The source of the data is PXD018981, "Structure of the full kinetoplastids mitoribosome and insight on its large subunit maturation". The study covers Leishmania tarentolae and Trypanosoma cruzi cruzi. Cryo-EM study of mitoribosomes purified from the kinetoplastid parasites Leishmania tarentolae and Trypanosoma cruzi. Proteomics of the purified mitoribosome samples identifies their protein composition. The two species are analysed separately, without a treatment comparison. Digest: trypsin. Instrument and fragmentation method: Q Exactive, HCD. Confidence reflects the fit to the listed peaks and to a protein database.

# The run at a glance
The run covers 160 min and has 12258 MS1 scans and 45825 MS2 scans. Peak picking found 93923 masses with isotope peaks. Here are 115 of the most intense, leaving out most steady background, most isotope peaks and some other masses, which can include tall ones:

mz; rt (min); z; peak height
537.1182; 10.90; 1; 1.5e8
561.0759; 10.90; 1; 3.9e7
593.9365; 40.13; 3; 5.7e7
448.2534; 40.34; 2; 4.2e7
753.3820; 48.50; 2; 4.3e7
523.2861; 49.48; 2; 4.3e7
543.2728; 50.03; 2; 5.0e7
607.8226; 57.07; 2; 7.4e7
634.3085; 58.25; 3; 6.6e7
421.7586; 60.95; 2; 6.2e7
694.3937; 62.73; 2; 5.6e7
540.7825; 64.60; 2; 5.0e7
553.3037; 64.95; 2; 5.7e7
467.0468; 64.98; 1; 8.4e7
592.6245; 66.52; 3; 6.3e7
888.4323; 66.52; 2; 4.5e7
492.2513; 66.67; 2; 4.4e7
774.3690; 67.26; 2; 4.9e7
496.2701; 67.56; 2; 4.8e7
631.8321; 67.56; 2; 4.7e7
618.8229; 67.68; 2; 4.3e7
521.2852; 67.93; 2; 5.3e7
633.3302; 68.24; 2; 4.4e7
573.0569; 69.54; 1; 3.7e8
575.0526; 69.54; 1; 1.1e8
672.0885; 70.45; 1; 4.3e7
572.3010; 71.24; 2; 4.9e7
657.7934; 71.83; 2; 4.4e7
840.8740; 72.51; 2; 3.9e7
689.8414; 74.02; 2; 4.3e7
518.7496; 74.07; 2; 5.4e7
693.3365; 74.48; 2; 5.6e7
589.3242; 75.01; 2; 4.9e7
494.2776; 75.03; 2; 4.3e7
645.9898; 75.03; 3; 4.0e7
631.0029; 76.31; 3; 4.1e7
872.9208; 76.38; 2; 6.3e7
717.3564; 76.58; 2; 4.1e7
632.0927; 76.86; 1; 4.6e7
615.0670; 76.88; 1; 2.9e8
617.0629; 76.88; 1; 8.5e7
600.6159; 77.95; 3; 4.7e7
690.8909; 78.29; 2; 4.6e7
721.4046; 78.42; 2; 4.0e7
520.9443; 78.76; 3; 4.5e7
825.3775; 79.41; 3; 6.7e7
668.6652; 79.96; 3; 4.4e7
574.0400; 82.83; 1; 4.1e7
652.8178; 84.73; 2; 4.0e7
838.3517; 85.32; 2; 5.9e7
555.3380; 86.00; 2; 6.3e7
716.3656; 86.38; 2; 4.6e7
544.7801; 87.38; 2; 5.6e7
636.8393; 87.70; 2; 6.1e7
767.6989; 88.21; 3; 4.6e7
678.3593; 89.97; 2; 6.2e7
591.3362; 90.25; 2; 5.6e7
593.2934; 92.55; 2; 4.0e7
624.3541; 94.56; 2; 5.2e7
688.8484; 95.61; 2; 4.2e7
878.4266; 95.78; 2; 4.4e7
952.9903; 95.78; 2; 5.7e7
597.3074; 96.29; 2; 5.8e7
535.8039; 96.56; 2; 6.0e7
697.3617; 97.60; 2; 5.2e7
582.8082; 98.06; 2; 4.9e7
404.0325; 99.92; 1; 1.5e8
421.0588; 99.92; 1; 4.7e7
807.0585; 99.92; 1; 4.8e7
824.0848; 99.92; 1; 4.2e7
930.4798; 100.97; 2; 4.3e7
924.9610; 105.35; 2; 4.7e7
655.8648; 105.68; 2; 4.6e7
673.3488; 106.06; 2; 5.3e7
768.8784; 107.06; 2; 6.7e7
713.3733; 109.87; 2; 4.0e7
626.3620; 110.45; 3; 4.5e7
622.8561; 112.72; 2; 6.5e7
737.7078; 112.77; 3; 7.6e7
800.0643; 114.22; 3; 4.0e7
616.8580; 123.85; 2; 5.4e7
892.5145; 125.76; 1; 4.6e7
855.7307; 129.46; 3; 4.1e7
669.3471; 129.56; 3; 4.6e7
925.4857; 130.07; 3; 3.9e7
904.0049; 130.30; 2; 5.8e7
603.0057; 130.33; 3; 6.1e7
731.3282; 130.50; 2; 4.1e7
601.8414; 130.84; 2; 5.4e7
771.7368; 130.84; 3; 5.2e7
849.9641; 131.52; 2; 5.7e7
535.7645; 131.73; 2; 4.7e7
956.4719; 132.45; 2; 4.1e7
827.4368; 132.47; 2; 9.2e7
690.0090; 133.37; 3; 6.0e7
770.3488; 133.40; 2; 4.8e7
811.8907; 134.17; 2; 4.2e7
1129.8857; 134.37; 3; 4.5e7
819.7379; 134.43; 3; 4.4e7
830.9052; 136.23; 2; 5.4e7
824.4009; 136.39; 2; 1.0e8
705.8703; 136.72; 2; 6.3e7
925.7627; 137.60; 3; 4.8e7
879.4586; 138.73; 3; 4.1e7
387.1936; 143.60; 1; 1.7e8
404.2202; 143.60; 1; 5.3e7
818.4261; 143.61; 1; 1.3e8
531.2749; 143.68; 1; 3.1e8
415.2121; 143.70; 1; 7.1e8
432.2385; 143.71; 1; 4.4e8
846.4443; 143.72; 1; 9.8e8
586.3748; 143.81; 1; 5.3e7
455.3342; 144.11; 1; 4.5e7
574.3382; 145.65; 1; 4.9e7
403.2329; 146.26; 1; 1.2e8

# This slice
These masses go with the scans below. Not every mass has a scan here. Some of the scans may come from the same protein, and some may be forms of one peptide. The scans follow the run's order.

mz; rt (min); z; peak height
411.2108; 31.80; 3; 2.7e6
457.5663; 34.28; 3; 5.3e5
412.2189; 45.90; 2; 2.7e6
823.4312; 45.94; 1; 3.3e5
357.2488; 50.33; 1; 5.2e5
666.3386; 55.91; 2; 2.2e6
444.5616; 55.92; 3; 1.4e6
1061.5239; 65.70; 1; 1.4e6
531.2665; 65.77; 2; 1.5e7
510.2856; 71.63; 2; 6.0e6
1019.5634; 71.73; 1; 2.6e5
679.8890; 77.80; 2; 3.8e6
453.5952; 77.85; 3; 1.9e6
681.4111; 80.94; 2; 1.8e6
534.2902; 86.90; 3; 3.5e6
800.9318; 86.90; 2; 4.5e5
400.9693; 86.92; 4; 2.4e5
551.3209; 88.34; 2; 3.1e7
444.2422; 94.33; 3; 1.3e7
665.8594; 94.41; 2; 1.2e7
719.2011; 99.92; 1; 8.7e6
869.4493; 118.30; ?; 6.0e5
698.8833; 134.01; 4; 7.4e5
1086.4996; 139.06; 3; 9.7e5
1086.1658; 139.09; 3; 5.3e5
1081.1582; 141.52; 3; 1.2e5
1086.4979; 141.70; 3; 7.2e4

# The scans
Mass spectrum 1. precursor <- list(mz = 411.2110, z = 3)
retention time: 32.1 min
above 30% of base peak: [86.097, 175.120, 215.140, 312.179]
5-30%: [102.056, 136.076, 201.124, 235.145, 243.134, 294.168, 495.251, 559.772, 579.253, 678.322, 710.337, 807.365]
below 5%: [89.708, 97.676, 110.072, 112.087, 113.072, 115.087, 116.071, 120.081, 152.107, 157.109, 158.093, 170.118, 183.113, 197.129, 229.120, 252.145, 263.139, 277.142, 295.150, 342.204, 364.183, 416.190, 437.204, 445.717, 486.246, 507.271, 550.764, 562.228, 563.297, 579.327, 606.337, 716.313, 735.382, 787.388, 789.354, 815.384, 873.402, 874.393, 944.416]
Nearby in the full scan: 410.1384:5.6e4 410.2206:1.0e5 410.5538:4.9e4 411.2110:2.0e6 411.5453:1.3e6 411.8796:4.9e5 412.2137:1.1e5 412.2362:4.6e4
Candidate: LEVYGSRDHR 99%
Source protein: Uncharacterized protein (LtaPh_3032500, A0A640KPI4)
Annotated peaks:
86.097	L/I immonium
102.056	E immonium
110.072	H immonium
112.087	R-NH3 immonium
136.076	Y immonium
157.109	y1-H2O
158.093	y1-NH3
175.120	y1
201.124	int EV-CO
215.140	a2
229.120	int EV
235.145	int VY-CO
243.134	b2
263.139	int VY
294.168	y2-H2O
295.150	y2-NH3
312.179	y2
342.204	b3
364.183	y6 2+
416.190	int GSRD
437.204	y7-NH3 2+
445.717	y7 2+
486.246	y8-H2O 2+
495.251	y8 2+
550.764	y9-H2O 2+
559.772	y9 2+
710.337	y6-NH3
873.402	y7-NH3

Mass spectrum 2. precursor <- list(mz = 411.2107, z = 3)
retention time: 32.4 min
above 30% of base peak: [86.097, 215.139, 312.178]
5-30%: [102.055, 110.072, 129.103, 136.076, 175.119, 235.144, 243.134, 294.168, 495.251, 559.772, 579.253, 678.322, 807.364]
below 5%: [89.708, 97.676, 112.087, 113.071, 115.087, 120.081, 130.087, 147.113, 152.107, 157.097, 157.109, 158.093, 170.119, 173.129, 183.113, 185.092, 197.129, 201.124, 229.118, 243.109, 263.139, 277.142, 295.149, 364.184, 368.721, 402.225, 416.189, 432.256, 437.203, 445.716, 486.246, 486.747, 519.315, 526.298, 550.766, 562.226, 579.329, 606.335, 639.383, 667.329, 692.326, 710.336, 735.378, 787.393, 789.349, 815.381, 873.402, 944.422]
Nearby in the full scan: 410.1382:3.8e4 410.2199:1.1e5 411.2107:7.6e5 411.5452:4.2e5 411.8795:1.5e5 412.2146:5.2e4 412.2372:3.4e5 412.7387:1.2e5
The same precursor as scan 1 and at about the same time. The peaks in common include scan 1's b2, y1, y2, y6 2+, y7 2+, y8 2+ and y9 2+.
Candidate: LEVYGSRDHR 99%
Source protein: Uncharacterized protein (LtaPh_3032500, A0A640KPI4)
Annotated peaks:
86.097	L/I immonium
102.055	E immonium
110.072	H immonium
112.087	R-NH3 immonium
136.076	Y immonium
157.109	y1-H2O
158.093	y1-NH3
175.119	y1
201.124	int EV-CO
215.139	a2
229.118	int EV
235.144	int VY-CO
243.134	b2
263.139	int VY
294.168	y2-H2O
295.149	y2-NH3
312.178	y2
364.184	y6 2+
416.189	int GSRD
437.203	y7-NH3 2+
445.716	y7 2+
486.246	y8-H2O 2+
495.251	y8 2+
550.766	y9-H2O 2+
559.772	y9 2+
710.336	y6-NH3
873.402	y7-NH3

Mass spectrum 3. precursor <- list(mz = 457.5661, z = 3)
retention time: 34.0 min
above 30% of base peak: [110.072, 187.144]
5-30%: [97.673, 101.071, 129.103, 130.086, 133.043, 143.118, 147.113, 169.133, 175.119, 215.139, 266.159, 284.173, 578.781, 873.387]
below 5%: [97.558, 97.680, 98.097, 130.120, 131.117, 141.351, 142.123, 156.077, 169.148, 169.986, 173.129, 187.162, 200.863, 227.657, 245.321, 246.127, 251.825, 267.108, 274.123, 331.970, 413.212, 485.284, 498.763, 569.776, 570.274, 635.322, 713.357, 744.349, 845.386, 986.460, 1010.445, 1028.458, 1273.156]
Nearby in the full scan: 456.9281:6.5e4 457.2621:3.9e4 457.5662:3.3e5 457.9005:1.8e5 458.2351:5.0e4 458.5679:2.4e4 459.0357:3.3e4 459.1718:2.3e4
Candidate: TLC[Carbamidomethyl]LNRAEEHK 99%
Source protein: Uncharacterized protein (LtaPh_3032500, A0A640KPI4)
Annotated peaks:
110.072	H immonium
129.103	y1-H2O
130.086	y1-NH3
133.043	C(cam) immonium
147.113	y1
187.144	a2
215.139	b2
246.127	int LC[Carbamidomethyl]-CO
266.159	y2-H2O
267.108	int EH
274.123	int LC[Carbamidomethyl]
284.173	y2
413.212	y3
498.763	y8 2+
569.776	y9-H2O 2+
570.274	y9-H2O 2+ M+1
578.781	y9 2+
635.322	y10 2+

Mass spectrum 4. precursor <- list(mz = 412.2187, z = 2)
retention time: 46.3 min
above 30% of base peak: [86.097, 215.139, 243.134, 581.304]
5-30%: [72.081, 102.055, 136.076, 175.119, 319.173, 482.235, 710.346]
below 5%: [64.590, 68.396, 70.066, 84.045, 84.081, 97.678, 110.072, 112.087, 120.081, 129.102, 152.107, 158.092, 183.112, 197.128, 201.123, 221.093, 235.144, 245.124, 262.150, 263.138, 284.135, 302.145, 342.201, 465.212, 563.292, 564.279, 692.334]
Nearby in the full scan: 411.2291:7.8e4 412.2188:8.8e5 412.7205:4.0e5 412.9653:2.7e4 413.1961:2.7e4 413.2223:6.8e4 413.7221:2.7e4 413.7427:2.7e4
Compared with scan 1, the neutral mass is about 408.19 Da lighter. Shared peaks include that scan's b2, b3 and y1.
Candidate: LEVYGSR 99%
Source protein: Uncharacterized protein (LtaPh_3032500, A0A640KPI4)
Annotated peaks:
72.081	V immonium
84.045	E-H2O immonium
86.097	L/I immonium
102.055	E immonium
112.087	R-NH3 immonium
136.076	Y immonium
158.092	y1-NH3
175.119	y1
215.139	a2
221.093	int YG
235.144	int VY-CO
243.134	b2
245.124	y2-NH3
262.150	y2
263.138	int VY
302.145	y3-NH3
319.173	y3
342.201	b3
465.212	y4-NH3
482.235	y4
563.292	y5-H2O
564.279	y5-NH3
581.304	y5
692.334	y6-H2O
710.346	y6

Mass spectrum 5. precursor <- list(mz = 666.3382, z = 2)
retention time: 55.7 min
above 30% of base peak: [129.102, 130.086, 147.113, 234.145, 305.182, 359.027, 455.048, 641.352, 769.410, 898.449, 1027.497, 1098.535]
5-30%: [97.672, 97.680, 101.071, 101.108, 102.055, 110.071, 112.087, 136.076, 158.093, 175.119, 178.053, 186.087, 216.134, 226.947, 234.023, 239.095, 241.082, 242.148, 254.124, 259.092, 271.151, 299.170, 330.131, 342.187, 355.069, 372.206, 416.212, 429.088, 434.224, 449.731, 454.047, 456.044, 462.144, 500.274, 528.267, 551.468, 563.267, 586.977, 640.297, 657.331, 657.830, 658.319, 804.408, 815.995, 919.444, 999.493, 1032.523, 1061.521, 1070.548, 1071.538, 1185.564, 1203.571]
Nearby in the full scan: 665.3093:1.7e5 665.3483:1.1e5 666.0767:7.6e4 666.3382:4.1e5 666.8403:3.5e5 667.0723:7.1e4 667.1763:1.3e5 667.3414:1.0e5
Candidate: NRAWLQEEASK 99%
Source protein: Uncharacterized protein (LtaPh_3032500, A0A640KPI4)
Annotated peaks:
101.071	Q immonium
101.108	K immonium
102.055	E immonium
112.087	R-NH3 immonium
129.102	y1-H2O
130.086	y1-NH3
147.113	y1
216.134	y2-H2O
234.145	y2
241.082	int EE-H2O
242.148	int LQ
254.124	b2-NH3
259.092	int EE
271.151	b2
305.182	y3
330.131	int EEA
342.187	b3
416.212	y4-H2O
434.224	y4
449.731	b7 2+
500.274	a4
528.267	b4
563.267	y5
641.352	b5
657.331	prec-H2O 2+
657.830	prec-NH3 2+
769.410	b6
804.408	y7
898.449	b7
1027.497	b8
1061.521	y9
1098.535	b9
1185.564	b10

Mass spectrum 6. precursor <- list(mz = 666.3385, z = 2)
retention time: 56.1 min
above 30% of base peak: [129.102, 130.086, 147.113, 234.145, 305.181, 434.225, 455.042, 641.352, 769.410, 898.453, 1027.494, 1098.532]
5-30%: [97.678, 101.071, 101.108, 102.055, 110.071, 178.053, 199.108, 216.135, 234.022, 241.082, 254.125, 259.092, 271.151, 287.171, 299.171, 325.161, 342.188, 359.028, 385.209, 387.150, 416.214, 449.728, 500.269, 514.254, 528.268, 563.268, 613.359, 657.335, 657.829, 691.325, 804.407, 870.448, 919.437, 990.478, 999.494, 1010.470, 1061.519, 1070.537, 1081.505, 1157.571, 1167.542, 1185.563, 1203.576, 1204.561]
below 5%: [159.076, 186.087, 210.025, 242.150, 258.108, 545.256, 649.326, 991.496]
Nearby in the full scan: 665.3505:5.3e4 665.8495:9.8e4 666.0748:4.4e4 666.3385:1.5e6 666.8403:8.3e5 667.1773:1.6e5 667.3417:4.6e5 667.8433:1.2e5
The same precursor as scan 5 and at about the same time. The peaks in common include that scan's b10, y1, y2, y3, y4, y5, y7 and y9.
Candidate: NRAWLQEEASK 99%
Source protein: Uncharacterized protein (LtaPh_3032500, A0A640KPI4)
Annotated peaks:
101.071	Q immonium
101.108	K immonium
102.055	E immonium
129.102	y1-H2O
130.086	y1-NH3
147.113	y1
159.076	int AS
216.135	y2-H2O
234.145	y2
241.082	int EE-H2O
242.150	int LQ
254.125	b2-NH3
258.108	int QE
259.092	int EE
271.151	b2
287.171	y3-H2O
305.181	y3
325.161	b3-NH3
342.188	b3
385.209	b6 2+
387.150	int QEE
416.214	y4-H2O
434.225	y4
449.728	b7 2+
500.269	a4
514.254	b8 2+
528.268	b4
545.256	y5-H2O
563.268	y5
613.359	a5
641.352	b5
657.335	prec-H2O 2+
657.829	prec-NH3 2+
691.325	y6
769.410	b6
804.407	y7
898.453	b7
999.494	a8
1010.470	b8-NH3
1027.494	b8
1061.519	y9
1070.537	a9
1081.505	b9-NH3
1098.532	b9
1157.571	a10
1185.563	b10

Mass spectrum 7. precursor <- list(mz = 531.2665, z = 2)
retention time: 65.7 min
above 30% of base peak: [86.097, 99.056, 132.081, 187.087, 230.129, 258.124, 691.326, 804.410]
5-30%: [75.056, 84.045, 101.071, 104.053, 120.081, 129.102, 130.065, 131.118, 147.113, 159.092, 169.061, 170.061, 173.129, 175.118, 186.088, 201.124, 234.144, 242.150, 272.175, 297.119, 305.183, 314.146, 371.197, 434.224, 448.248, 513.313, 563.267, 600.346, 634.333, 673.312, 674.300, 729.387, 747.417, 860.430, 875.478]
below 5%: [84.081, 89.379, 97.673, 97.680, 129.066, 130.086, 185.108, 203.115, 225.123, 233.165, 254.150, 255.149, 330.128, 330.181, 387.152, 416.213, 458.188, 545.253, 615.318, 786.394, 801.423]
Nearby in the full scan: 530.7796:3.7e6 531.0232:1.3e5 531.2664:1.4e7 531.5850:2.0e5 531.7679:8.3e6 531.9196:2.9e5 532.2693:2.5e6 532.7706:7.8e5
Relative to scan 5, the neutral mass is about 270.14 Da lighter. The peaks in common include scan 5's y1, y2, y3, y4, y5 and y7. Moved by the same mass: that scan's b4 to 258.124 (b2 here).
Candidate: AWLQEEASK 99%
Source protein: Uncharacterized protein (LtaPh_3032500, A0A640KPI4)
Annotated peaks:
84.045	E-H2O immonium
84.081	K-NH3 immonium
86.097	L/I immonium
101.071	Q immonium
129.102	y1-H2O
130.086	y1-NH3
147.113	y1
159.092	W immonium
230.129	a2
234.144	y2
242.150	int LQ
258.124	b2
305.183	y3
330.128	int EEA
387.152	int QEE
416.213	y4-H2O
434.224	y4
458.188	int QEEA
545.253	y5-H2O
563.267	y5
673.312	y6-H2O
674.300	y6-NH3
691.326	y6
786.394	y7-H2O
804.410	y7
Probable co-eluting peptide: GQQLWTATR [z=2] - y1 175.118, b2 186.088, b3 314.146, y4 448.248, y5 634.333, y6 747.417, y7 875.478

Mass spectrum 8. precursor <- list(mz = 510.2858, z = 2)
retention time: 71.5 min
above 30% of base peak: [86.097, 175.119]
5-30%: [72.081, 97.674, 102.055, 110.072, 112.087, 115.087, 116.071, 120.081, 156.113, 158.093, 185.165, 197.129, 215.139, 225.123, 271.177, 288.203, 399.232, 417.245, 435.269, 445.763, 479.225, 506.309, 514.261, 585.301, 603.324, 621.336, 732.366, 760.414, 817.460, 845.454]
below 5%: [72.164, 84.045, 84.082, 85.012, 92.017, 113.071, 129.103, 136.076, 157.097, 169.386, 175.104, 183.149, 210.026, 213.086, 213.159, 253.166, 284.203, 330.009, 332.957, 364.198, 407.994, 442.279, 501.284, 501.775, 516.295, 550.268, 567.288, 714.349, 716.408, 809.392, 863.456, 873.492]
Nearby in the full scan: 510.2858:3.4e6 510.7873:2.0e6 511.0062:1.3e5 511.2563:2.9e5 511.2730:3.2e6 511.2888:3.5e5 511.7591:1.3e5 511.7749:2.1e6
Candidate: ELRDAFLR 99%
Source protein: Uncharacterized protein (LtaPh_3032500, A0A640KPI4)
Annotated peaks:
84.045	E-H2O immonium
86.097	L/I immonium
102.055	a1
112.087	R-NH3 immonium
120.081	F immonium
158.093	y1-NH3
175.119	y1
215.139	a2
225.123	b2-H2O
271.177	y2-NH3
288.203	y2
399.232	b3
435.269	y3
445.763	y7 2+
501.284	prec-H2O 2+
501.775	prec-NH3 2+
506.309	y4
514.261	b4
567.288	b5-H2O
585.301	b5
603.324	y5-H2O
621.336	y5
714.349	b6-H2O
732.366	b6
760.414	y6-NH3
817.460	a7
845.454	b7
873.492	y7-NH3

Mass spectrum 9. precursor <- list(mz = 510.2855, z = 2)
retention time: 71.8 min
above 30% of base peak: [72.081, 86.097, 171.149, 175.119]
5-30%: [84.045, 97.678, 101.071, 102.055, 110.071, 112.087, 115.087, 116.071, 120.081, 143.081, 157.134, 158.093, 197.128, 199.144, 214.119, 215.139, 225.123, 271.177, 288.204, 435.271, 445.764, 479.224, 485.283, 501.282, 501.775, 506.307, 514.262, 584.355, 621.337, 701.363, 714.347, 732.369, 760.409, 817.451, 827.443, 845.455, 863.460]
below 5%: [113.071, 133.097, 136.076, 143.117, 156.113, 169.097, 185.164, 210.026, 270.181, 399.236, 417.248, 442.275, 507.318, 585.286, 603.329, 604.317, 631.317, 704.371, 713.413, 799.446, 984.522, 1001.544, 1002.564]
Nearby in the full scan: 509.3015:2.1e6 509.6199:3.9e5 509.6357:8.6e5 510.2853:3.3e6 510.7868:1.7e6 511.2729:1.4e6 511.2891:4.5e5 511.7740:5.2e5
The same precursor as scan 8 and at about the same time. The peaks in common include scan 8's b6, b7, y1, y2, y3, y4, y5 and y7 2+.
Candidate: ELRDAFLR 99%
Source protein: Uncharacterized protein (LtaPh_3032500, A0A640KPI4)
Annotated peaks:
84.045	E-H2O immonium
86.097	L/I immonium
102.055	a1
112.087	R-NH3 immonium
120.081	F immonium
158.093	y1-NH3
175.119	y1
215.139	a2
225.123	b2-H2O
271.177	y2-NH3
288.204	y2
399.236	b3
435.271	y3
445.764	y7 2+
501.282	prec-H2O 2+
501.775	prec-NH3 2+
506.307	y4
514.262	b4
603.329	y5-H2O
621.337	y5
704.371	a6
732.369	b6
760.409	y6-NH3
827.443	b7-H2O
845.455	b7

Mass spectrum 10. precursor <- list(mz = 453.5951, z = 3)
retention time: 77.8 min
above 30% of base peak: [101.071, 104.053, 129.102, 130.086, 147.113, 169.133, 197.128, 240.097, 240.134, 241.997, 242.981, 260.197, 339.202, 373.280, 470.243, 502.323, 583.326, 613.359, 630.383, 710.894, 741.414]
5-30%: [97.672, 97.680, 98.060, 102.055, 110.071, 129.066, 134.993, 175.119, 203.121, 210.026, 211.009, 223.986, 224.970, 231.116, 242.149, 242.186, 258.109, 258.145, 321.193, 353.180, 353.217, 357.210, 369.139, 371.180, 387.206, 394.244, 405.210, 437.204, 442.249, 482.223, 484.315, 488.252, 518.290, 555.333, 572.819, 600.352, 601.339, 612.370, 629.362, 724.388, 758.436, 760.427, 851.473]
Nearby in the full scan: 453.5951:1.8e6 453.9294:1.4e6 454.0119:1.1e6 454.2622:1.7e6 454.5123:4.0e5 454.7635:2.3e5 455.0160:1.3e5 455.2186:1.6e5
Candidate: EKVMLQQEILK 99%
Source protein: Uncharacterized protein (LtaPh_3032500, A0A640KPI4)
Annotated peaks:
101.071	Q immonium
102.055	a1
104.053	M immonium
129.102	y1-H2O
130.086	y1-NH3
147.113	y1
203.121	int VM-CO
231.116	int VM
240.097	int QE-H2O
240.134	b2-H2O
242.149	int LQ
242.186	y2-H2O
258.109	int QE
258.145	b2
260.197	y2
339.202	b3-H2O
357.210	b3
373.280	y3
470.243	b4-H2O
484.315	y4-H2O
488.252	b4
502.323	y4
583.326	b5-H2O
601.339	b5
612.370	y5-H2O
613.359	y5-NH3
630.383	y5
741.414	y6-NH3
758.436	y6

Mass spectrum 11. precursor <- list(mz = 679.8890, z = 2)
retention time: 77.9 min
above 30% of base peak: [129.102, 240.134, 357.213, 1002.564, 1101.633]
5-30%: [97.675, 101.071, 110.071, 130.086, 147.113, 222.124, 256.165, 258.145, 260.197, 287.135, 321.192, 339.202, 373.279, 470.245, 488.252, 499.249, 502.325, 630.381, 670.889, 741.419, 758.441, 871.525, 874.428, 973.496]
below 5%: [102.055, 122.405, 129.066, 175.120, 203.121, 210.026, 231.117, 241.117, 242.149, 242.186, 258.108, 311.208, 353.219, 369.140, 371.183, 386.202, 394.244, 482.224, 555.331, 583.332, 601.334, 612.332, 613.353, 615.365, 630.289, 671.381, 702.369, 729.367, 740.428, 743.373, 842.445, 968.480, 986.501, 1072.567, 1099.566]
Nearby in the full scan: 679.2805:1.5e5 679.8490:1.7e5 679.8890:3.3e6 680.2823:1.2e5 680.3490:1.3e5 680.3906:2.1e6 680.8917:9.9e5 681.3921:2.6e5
The same neutral mass as scan 10, at another charge and at about the same time. Shared peaks include scan 10's b4, b5, y1, y2, y3, y4, y5 and y6.
Candidate: EKVMLQQEILK 99%
Source protein: Uncharacterized protein (LtaPh_3032500, A0A640KPI4)
Annotated peaks:
101.071	Q immonium
102.055	a1
129.102	y1-H2O
130.086	y1-NH3
147.113	y1
203.121	int VM-CO
231.117	int VM
240.134	b2-H2O
241.117	b2-NH3
242.149	int LQ
242.186	y2-H2O
258.108	int QE
258.145	b2
260.197	y2
339.202	b3-H2O
357.213	b3
373.279	y3
470.245	b4-H2O
488.252	b4
499.249	int LQQE
502.325	y4
583.332	b5-H2O
601.334	b5
613.353	y5-NH3
615.365	y10 2+
630.381	y5
670.889	prec-H2O 2+
671.381	prec-NH3 2+
740.428	y6-H2O
741.419	y6-NH3
758.441	y6
871.525	y7
968.480	b8-H2O
986.501	b8
1002.564	y8
1101.633	y9
Probable co-eluting peptide: SAQVVGDVEAVER [z=2] - y1 175.120, b3 287.135, b4 386.202, y8 874.428, y9 973.496, y10 1072.567

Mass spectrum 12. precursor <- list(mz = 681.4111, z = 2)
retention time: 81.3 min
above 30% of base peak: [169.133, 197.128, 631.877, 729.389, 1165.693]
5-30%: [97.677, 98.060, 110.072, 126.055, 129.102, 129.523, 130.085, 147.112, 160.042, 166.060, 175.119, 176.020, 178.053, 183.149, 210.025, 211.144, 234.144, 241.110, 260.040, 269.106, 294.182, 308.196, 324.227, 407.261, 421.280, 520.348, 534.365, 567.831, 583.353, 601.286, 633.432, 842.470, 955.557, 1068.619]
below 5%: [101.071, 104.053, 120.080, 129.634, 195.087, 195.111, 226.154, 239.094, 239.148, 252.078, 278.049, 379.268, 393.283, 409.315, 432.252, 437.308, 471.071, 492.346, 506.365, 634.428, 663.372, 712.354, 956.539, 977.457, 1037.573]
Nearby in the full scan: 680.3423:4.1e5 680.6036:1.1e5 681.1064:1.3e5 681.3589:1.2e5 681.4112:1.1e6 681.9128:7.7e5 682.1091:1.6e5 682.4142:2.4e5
Candidate: VPPLLIPAEREK 99%
Source protein: Uncharacterized protein (LtaPh_3032500, A0A640KPI4)
Annotated peaks:
129.102	y1-H2O
130.085	y1-NH3
147.112	y1
169.133	a2
183.149	int PL-CO
195.111	int PP
197.128	b2
211.144	int PL
294.182	b3
308.196	int PPL
324.227	int PLL
379.268	a4
407.261	b4
421.280	int PPLL
432.252	y3
520.348	b5
534.365	int PPLLI
583.353	y10 2+
631.877	y11 2+
633.432	b6
712.354	y6-NH3
729.389	y6
842.470	y7
955.557	y8
1165.693	y10

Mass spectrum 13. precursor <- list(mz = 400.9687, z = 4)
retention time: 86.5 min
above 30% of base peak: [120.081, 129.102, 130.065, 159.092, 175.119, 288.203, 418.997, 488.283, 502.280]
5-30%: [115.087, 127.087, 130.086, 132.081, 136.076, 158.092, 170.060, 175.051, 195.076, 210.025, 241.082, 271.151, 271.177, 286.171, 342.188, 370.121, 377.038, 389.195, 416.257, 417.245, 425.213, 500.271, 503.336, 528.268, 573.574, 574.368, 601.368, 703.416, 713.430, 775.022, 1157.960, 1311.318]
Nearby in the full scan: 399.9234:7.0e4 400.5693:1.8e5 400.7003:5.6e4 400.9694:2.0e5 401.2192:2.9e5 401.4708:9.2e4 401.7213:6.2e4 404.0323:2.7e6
Compared with scan 6, the neutral mass is about 269.18 Da heavier. The peaks in common include that scan's b2, b3 and b4. Moved by the same mass: that scan's y2 to 503.336 (y4 here), y3 to 574.368 (y5 here), y4 to 703.416 (y6 here).
Candidate: NRAWLQEEASKLR 99%
Source protein: Uncharacterized protein (LtaPh_3032500, A0A640KPI4)
Annotated peaks:
158.092	y1-NH3
159.092	W immonium
175.119	y1
271.151	b2
271.177	y2-NH3
288.203	y2
342.188	b3
500.271	a4
503.336	y4
528.268	b4
574.368	y5
703.416	y6
Probable co-eluting peptide: MTRLPLAELR [z=3] - b3 389.195, y3 417.245, y4 488.283, b4 502.280, y5 601.368

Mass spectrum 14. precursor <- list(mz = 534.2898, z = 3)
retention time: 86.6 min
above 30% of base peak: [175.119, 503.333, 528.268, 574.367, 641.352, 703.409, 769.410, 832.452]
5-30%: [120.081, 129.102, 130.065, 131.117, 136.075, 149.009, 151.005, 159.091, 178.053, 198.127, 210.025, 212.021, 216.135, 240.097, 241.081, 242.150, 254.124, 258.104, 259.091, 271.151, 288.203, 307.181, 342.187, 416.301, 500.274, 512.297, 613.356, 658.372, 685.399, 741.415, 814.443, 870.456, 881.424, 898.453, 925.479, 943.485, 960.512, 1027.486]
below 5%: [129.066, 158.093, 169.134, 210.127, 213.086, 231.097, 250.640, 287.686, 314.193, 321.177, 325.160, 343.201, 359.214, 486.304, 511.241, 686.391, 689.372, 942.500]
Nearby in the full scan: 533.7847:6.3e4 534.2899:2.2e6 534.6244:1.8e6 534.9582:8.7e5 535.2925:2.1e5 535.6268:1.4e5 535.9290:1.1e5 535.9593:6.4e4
Same neutral mass as scan 13, in a different charge state and at about the same time. The peaks in common include that scan's b2, b3, b4, y1, y2, y4, y5 and y6.
Candidate: NRAWLQEEASKLR 99%
Source protein: Uncharacterized protein (LtaPh_3032500, A0A640KPI4)
Annotated peaks:
158.093	y1-NH3
159.091	W immonium
175.119	y1
216.135	int SK
231.097	int EE-CO
241.081	int EE-H2O
242.150	int LQ
254.124	b2-NH3
259.091	int EE
271.151	b2
287.686	y5 2+
288.203	y2
314.193	a3
321.177	b5 2+
325.160	b3-NH3
342.187	b3
343.201	y6-H2O 2+
416.301	y3
486.304	y4-NH3
500.274	a4
503.333	y4
511.241	b4-NH3
528.268	b4
574.367	y5
613.356	a5
641.352	b5
685.399	y6-H2O
703.409	y6
741.415	a6
769.410	b6
814.443	y7-H2O
832.452	y7
870.456	a7
881.424	b7-NH3
898.453	b7
942.500	y8-H2O
943.485	y8-NH3
960.512	y8
1027.486	b8

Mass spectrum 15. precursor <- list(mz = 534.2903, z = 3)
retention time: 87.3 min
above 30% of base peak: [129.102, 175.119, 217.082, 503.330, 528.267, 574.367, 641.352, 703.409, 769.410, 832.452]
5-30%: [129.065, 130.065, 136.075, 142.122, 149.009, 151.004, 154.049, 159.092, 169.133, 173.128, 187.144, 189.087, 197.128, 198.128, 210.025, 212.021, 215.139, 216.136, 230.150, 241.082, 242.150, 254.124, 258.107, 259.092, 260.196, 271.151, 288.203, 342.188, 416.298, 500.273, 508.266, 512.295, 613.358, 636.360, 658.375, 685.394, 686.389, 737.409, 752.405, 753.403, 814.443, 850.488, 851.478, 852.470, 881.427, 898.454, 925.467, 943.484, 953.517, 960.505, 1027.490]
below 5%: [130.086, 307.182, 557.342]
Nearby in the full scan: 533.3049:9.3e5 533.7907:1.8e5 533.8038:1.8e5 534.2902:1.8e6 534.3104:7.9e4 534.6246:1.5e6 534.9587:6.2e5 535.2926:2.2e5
Same precursor as scan 14. The peaks in common include that scan's y1, y2, y3, y4, y5, y6, y7 and y8.
Candidate: NRAWLQEEASKLR 99%
Source protein: Uncharacterized protein (LtaPh_3032500, A0A640KPI4)
Annotated peaks:
159.092	W immonium
175.119	y1
216.136	int SK
241.082	int EE-H2O
242.150	int LQ
254.124	b2-NH3
258.107	int QE
259.092	int EE
271.151	b2
288.203	y2
342.188	b3
416.298	y3
500.273	a4
503.330	y4
528.267	b4
557.342	y5-NH3
574.367	y5
613.358	a5
641.352	b5
685.394	y6-H2O
686.389	y6-NH3
703.409	y6
769.410	b6
814.443	y7-H2O
832.452	y7
881.427	b7-NH3
898.454	b7
943.484	y8-NH3
960.505	y8
1027.490	b8

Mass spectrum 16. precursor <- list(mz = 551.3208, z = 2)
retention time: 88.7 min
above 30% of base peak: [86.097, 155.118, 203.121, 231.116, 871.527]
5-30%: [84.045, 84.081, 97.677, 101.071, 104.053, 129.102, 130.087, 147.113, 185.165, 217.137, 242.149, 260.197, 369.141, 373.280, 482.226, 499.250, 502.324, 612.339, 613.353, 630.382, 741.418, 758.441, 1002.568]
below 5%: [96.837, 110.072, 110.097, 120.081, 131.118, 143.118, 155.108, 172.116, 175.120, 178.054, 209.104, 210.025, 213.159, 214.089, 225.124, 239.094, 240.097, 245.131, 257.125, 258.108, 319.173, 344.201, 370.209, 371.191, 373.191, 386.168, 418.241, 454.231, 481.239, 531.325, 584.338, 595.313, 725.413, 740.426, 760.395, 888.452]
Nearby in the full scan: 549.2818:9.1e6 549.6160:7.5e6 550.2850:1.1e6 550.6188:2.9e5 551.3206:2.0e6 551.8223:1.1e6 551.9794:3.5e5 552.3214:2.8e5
Compared with scan 11, the neutral mass is about 257.14 Da lighter. Recurring here: scan 11's y1, y2, y3, y4, y5, y6, y7 and y8. Shifted by that mass: scan 11's b4 to 231.116 (b2 here), b5 to 344.201 (b3 here).
Candidate: VMLQQEILK 99%
Source protein: Uncharacterized protein (LtaPh_3032500, A0A640KPI4)
Annotated peaks:
84.045	E-H2O immonium
84.081	K-NH3 immonium
86.097	L/I immonium
101.071	Q immonium
104.053	M immonium
129.102	y1-H2O
130.087	y1-NH3
147.113	y1
203.121	a2
217.137	int ML-CO
231.116	b2
240.097	int QE-H2O
242.149	int LQ
245.131	int ML
257.125	int QQ
258.108	int QE
260.197	y2
344.201	b3
370.209	int LQQ
371.191	int QEI
373.191	int MLQ
373.280	y3
386.168	int QQE
499.250	int LQQE
502.324	y4
613.353	y5-NH3
630.382	y5
740.426	y6-H2O
741.418	y6-NH3
758.441	y6
871.527	y7
1002.568	y8

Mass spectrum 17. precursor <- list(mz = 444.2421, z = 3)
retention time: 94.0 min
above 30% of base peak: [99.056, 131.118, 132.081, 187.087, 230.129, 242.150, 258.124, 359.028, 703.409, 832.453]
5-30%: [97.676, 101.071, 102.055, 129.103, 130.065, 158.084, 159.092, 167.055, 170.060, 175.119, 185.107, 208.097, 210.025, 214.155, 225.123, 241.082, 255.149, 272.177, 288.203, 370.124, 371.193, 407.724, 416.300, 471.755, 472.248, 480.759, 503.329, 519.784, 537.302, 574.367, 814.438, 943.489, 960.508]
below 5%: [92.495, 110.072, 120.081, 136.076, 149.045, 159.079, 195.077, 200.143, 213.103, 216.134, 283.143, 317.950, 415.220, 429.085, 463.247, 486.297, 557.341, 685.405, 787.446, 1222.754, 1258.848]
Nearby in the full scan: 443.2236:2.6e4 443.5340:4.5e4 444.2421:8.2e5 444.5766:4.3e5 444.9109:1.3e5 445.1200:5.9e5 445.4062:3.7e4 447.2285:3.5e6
Compared with scan 7, the neutral mass is about 269.19 Da heavier. The peaks in common include scan 7's b2. Shifted by that mass: scan 7's y1 to 416.300 (y3 here), y2 to 503.329 (y4 here), y3 to 574.367 (y5 here), y4 to 703.409 (y6 here), y5 to 832.453 (y7 here).
Candidate: AWLQEEASKLR 99%
Source protein: Uncharacterized protein (LtaPh_3032500, A0A640KPI4)
Annotated peaks:
101.071	Q immonium
102.055	E immonium
159.092	W immonium
175.119	y1
214.155	int LQ-CO
216.134	int SK
230.129	a2
242.150	int LQ
258.124	b2
288.203	y2
371.193	int LQE
407.724	y7-H2O 2+
416.300	y3
471.755	y8-H2O 2+
472.248	y8-NH3 2+
480.759	y8 2+
503.329	y4
537.302	y9 2+
557.341	y5-NH3
574.367	y5
685.405	y6-H2O
703.409	y6
814.438	y7-H2O
832.453	y7
943.489	y8-NH3
960.508	y8

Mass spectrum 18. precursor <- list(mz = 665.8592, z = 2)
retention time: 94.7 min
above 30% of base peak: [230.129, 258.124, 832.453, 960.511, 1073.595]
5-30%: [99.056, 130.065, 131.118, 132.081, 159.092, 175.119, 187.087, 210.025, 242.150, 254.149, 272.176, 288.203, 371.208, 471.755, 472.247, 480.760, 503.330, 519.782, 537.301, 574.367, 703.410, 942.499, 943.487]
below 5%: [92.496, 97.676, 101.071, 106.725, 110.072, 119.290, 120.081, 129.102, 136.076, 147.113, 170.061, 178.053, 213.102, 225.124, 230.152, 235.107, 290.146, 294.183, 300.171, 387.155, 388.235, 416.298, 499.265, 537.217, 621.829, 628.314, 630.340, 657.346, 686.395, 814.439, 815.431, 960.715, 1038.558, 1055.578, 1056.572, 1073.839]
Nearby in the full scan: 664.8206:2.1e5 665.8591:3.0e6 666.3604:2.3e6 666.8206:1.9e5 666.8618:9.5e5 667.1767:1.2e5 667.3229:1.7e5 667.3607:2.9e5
The same neutral mass as scan 17, at another charge. Shared peaks include that scan's y3, y4, y5, y6, y7, y8, y8 2+ and y9 2+.
Candidate: AWLQEEASKLR 99%
Source protein: Uncharacterized protein (LtaPh_3032500, A0A640KPI4)
Annotated peaks:
101.071	Q immonium
159.092	W immonium
175.119	y1
230.129	a2
242.150	int LQ
258.124	b2
272.176	int WL-CO
288.203	y2
300.171	int WL
371.208	b3
416.298	y3
471.755	y8-H2O 2+
472.247	y8-NH3 2+
480.760	y8 2+
499.265	b4
503.330	y4
537.301	y9 2+
574.367	y5
621.829	y10-NH3 2+
628.314	b5
630.340	y10 2+
657.346	prec-NH3 2+
703.410	y6
814.439	y7-H2O
815.431	y7-NH3
832.453	y7
942.499	y8-H2O
943.487	y8-NH3
960.511	y8
1055.578	y9-H2O
1056.572	y9-NH3
1073.595	y9

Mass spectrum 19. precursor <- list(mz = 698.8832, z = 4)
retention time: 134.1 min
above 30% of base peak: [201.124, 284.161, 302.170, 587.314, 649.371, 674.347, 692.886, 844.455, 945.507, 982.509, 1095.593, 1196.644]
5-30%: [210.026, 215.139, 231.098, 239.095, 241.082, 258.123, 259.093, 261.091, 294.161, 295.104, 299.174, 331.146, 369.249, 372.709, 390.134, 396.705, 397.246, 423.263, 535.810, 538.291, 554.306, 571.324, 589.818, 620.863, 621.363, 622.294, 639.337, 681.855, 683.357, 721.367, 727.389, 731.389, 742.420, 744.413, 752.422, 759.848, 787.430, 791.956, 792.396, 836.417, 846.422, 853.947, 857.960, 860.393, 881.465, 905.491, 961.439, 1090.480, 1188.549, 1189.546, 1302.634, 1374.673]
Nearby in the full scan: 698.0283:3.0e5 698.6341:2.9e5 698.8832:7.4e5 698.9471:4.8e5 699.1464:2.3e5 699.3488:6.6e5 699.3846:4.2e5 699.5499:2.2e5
Candidate: AEEHKQILGDLQVVATITGISPESVR at M+2 90%
Source protein: Uncharacterized protein (LtaPh_3032500, A0A640KPI4)
Annotated peaks:
294.161	y5 2+
587.314	y5
674.347	y6
681.855	b12 2+
731.389	b13 2+
787.430	y7
844.455	y8
857.960	b16-H2O 2+
945.507	y9

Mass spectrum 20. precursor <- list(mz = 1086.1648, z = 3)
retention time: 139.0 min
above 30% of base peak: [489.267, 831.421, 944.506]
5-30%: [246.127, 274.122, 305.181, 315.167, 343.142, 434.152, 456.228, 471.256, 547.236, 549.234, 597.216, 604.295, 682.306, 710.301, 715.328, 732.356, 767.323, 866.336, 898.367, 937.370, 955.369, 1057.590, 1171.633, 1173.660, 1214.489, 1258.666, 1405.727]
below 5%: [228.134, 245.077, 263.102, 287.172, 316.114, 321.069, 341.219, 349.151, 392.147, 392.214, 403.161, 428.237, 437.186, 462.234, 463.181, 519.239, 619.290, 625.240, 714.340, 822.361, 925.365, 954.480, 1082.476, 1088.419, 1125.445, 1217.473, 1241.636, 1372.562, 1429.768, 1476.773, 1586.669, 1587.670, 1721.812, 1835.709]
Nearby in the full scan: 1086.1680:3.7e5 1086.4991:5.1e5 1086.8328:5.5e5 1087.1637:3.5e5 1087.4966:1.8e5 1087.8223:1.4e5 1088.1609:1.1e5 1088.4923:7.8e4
Candidate: LC[Carbamidomethyl]C[Carbamidomethyl]IYGMGM[Oxidation]QGTFDEAFSNIIVQDPSTGK at M+1 85%
Source protein: Uncharacterized protein (LtaPh_3032500, A0A640KPI4)
Annotated peaks:
228.134	int NI
245.077	int DE
246.127	a2
263.102	int FD
274.122	b2
287.172	y3-H2O
305.181	y3
315.167	int SNI
316.114	int DEA
321.069	int C[Carbamidomethyl]C[Carbamidomethyl]
341.219	int NII
349.151	int FSN
392.147	int FDE
392.214	y4
434.152	b3
437.186	int C[Carbamidomethyl]IY
462.234	int FSNI
463.181	int FDEA
471.256	y5-H2O
489.267	y5
519.239	a4
547.236	b4
597.216	int C[Carbamidomethyl]C[Carbamidomethyl]IY
604.295	y6
682.306	a5
710.301	b5
714.340	y7-H2O
715.328	y7-NH3
732.356	y7
767.323	b6
831.421	y8
898.367	b7
937.370	b8-H2O
944.506	y9
1057.590	y10
1171.633	y11
1241.636	y12-NH3
1258.666	y12
1405.727	y13
1476.773	y14

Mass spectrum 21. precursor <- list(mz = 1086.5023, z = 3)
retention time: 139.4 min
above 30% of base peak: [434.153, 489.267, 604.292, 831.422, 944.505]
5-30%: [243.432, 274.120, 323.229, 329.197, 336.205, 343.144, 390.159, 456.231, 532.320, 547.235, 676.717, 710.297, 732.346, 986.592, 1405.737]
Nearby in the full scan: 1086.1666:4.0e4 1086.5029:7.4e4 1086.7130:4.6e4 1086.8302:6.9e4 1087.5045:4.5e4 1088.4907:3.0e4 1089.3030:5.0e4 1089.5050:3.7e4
Candidate: LC[Carbamidomethyl]C[Carbamidomethyl]IYGMGM[Oxidation]QGTFDEAFSNIIVQDPSTGK at M+2 45%; else LC[Carbamidomethyl]C[Carbamidomethyl]IYGM[Oxidation]GMQGTFDEAFSNIIVQDPSTGK at M+2 40%
Too few site-determining ions to place the modification firmly.
Source protein: Uncharacterized protein (LtaPh_3032500, A0A640KPI4)
Annotated peaks (best match):
274.120	b2
434.153	b3
489.267	y5
547.235	b4
604.292	y6
710.297	b5
732.346	y7
831.422	y8
944.505	y9
1405.737	y13

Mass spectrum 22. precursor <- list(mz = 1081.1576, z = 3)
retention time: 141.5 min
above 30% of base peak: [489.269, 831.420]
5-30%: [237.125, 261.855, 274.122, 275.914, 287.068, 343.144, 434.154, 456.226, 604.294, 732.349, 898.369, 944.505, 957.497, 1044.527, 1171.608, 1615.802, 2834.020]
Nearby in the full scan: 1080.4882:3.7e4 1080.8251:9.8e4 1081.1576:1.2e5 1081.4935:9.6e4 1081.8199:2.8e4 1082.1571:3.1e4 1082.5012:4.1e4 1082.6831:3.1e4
Candidate: LC[Carbamidomethyl]C[Carbamidomethyl]IYGMGMQGTFDEAFSNIIVQDPSTGK at M+2 90%
Source protein: Uncharacterized protein (LtaPh_3032500, A0A640KPI4)
Annotated peaks:
274.122	b2
434.154	b3
489.269	y5
604.294	y6
732.349	y7
831.420	y8
898.369	b7
944.505	y9

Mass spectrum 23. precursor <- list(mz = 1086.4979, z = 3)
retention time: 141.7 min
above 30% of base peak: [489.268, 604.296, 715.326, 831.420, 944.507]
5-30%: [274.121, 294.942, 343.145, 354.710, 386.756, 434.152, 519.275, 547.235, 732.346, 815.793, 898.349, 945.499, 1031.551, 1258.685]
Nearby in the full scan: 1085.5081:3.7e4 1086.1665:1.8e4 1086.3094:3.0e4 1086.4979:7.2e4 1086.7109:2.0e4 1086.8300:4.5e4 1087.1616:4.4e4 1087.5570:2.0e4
Candidate: LC[Carbamidomethyl]C[Carbamidomethyl]IYGMGM[Oxidation]QGTFDEAFSNIIVQDPSTGK at M+2 50%; else LC[Carbamidomethyl]C[Carbamidomethyl]IYGM[Oxidation]GMQGTFDEAFSNIIVQDPSTGK at M+2 35%
Too few site-determining ions to place the modification firmly.
Source protein: Uncharacterized protein (LtaPh_3032500, A0A640KPI4)
Annotated peaks (best match):
274.121	b2
434.152	b3
489.268	y5
547.235	b4
604.296	y6
715.326	y7-NH3
732.346	y7
831.420	y8
898.349	b7
944.507	y9
1258.685	y12

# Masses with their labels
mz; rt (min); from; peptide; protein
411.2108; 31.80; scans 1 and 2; LEVYGSRDHR; Uncharacterized protein (A0A640KPI4)
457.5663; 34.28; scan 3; TLC[Carbamidomethyl]LNRAEEHK; Uncharacterized protein (A0A640KPI4)
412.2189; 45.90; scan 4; LEVYGSR; Uncharacterized protein (A0A640KPI4)
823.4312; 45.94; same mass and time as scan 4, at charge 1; LEVYGSR; Uncharacterized protein (A0A640KPI4)
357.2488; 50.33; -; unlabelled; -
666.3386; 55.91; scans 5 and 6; NRAWLQEEASK; Uncharacterized protein (A0A640KPI4)
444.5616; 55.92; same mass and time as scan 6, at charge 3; NRAWLQEEASK; Uncharacterized protein (A0A640KPI4)
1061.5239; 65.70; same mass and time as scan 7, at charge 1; AWLQEEASK; Uncharacterized protein (A0A640KPI4)
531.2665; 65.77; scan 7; AWLQEEASK; Uncharacterized protein (A0A640KPI4)
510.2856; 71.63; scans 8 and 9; ELRDAFLR; Uncharacterized protein (A0A640KPI4)
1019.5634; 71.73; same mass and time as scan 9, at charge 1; ELRDAFLR; Uncharacterized protein (A0A640KPI4)
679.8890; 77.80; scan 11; EKVMLQQEILK; Uncharacterized protein (A0A640KPI4)
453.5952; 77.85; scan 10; EKVMLQQEILK; Uncharacterized protein (A0A640KPI4)
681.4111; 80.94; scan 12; VPPLLIPAEREK; Uncharacterized protein (A0A640KPI4)
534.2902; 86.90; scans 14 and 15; NRAWLQEEASKLR; Uncharacterized protein (A0A640KPI4)
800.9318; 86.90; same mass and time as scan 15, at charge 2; NRAWLQEEASKLR; Uncharacterized protein (A0A640KPI4)
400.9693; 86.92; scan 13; NRAWLQEEASKLR; Uncharacterized protein (A0A640KPI4)
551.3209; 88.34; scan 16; VMLQQEILK; Uncharacterized protein (A0A640KPI4)
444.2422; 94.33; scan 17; AWLQEEASKLR; Uncharacterized protein (A0A640KPI4)
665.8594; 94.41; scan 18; AWLQEEASKLR; Uncharacterized protein (A0A640KPI4)
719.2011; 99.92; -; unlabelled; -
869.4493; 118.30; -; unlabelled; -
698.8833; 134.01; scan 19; AEEHKQILGDLQVVATITGISPESVR at M+2; Uncharacterized protein (A0A640KPI4)
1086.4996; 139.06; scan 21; LC[Carbamidomethyl]C[Carbamidomethyl]IYGMGM[Oxidation]QGTFDEAFSNIIVQDPSTGK at M+2 (site uncertain); Uncharacterized protein (A0A640KPI4)
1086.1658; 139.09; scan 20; LC[Carbamidomethyl]C[Carbamidomethyl]IYGMGM[Oxidation]QGTFDEAFSNIIVQDPSTGK at M+1; Uncharacterized protein (A0A640KPI4)
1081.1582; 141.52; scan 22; LC[Carbamidomethyl]C[Carbamidomethyl]IYGMGMQGTFDEAFSNIIVQDPSTGK at M+2; Uncharacterized protein (A0A640KPI4)
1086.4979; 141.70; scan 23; LC[Carbamidomethyl]C[Carbamidomethyl]IYGMGM[Oxidation]QGTFDEAFSNIIVQDPSTGK at M+2 (site uncertain); Uncharacterized protein (A0A640KPI4)

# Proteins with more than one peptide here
- Scans 1, 2, 3, 4, 5, 6, 7, 8, 9, 10, 11, 12, 13, 14, 15, 16, 17, 18, 19, 20, 21, 22 and 23: 13 peptides of Uncharacterized protein (LtaPh_3032500, A0A640KPI4). These scans cover residues 191-243, 246-258, 268-285 and 290-318 of its 533 residues.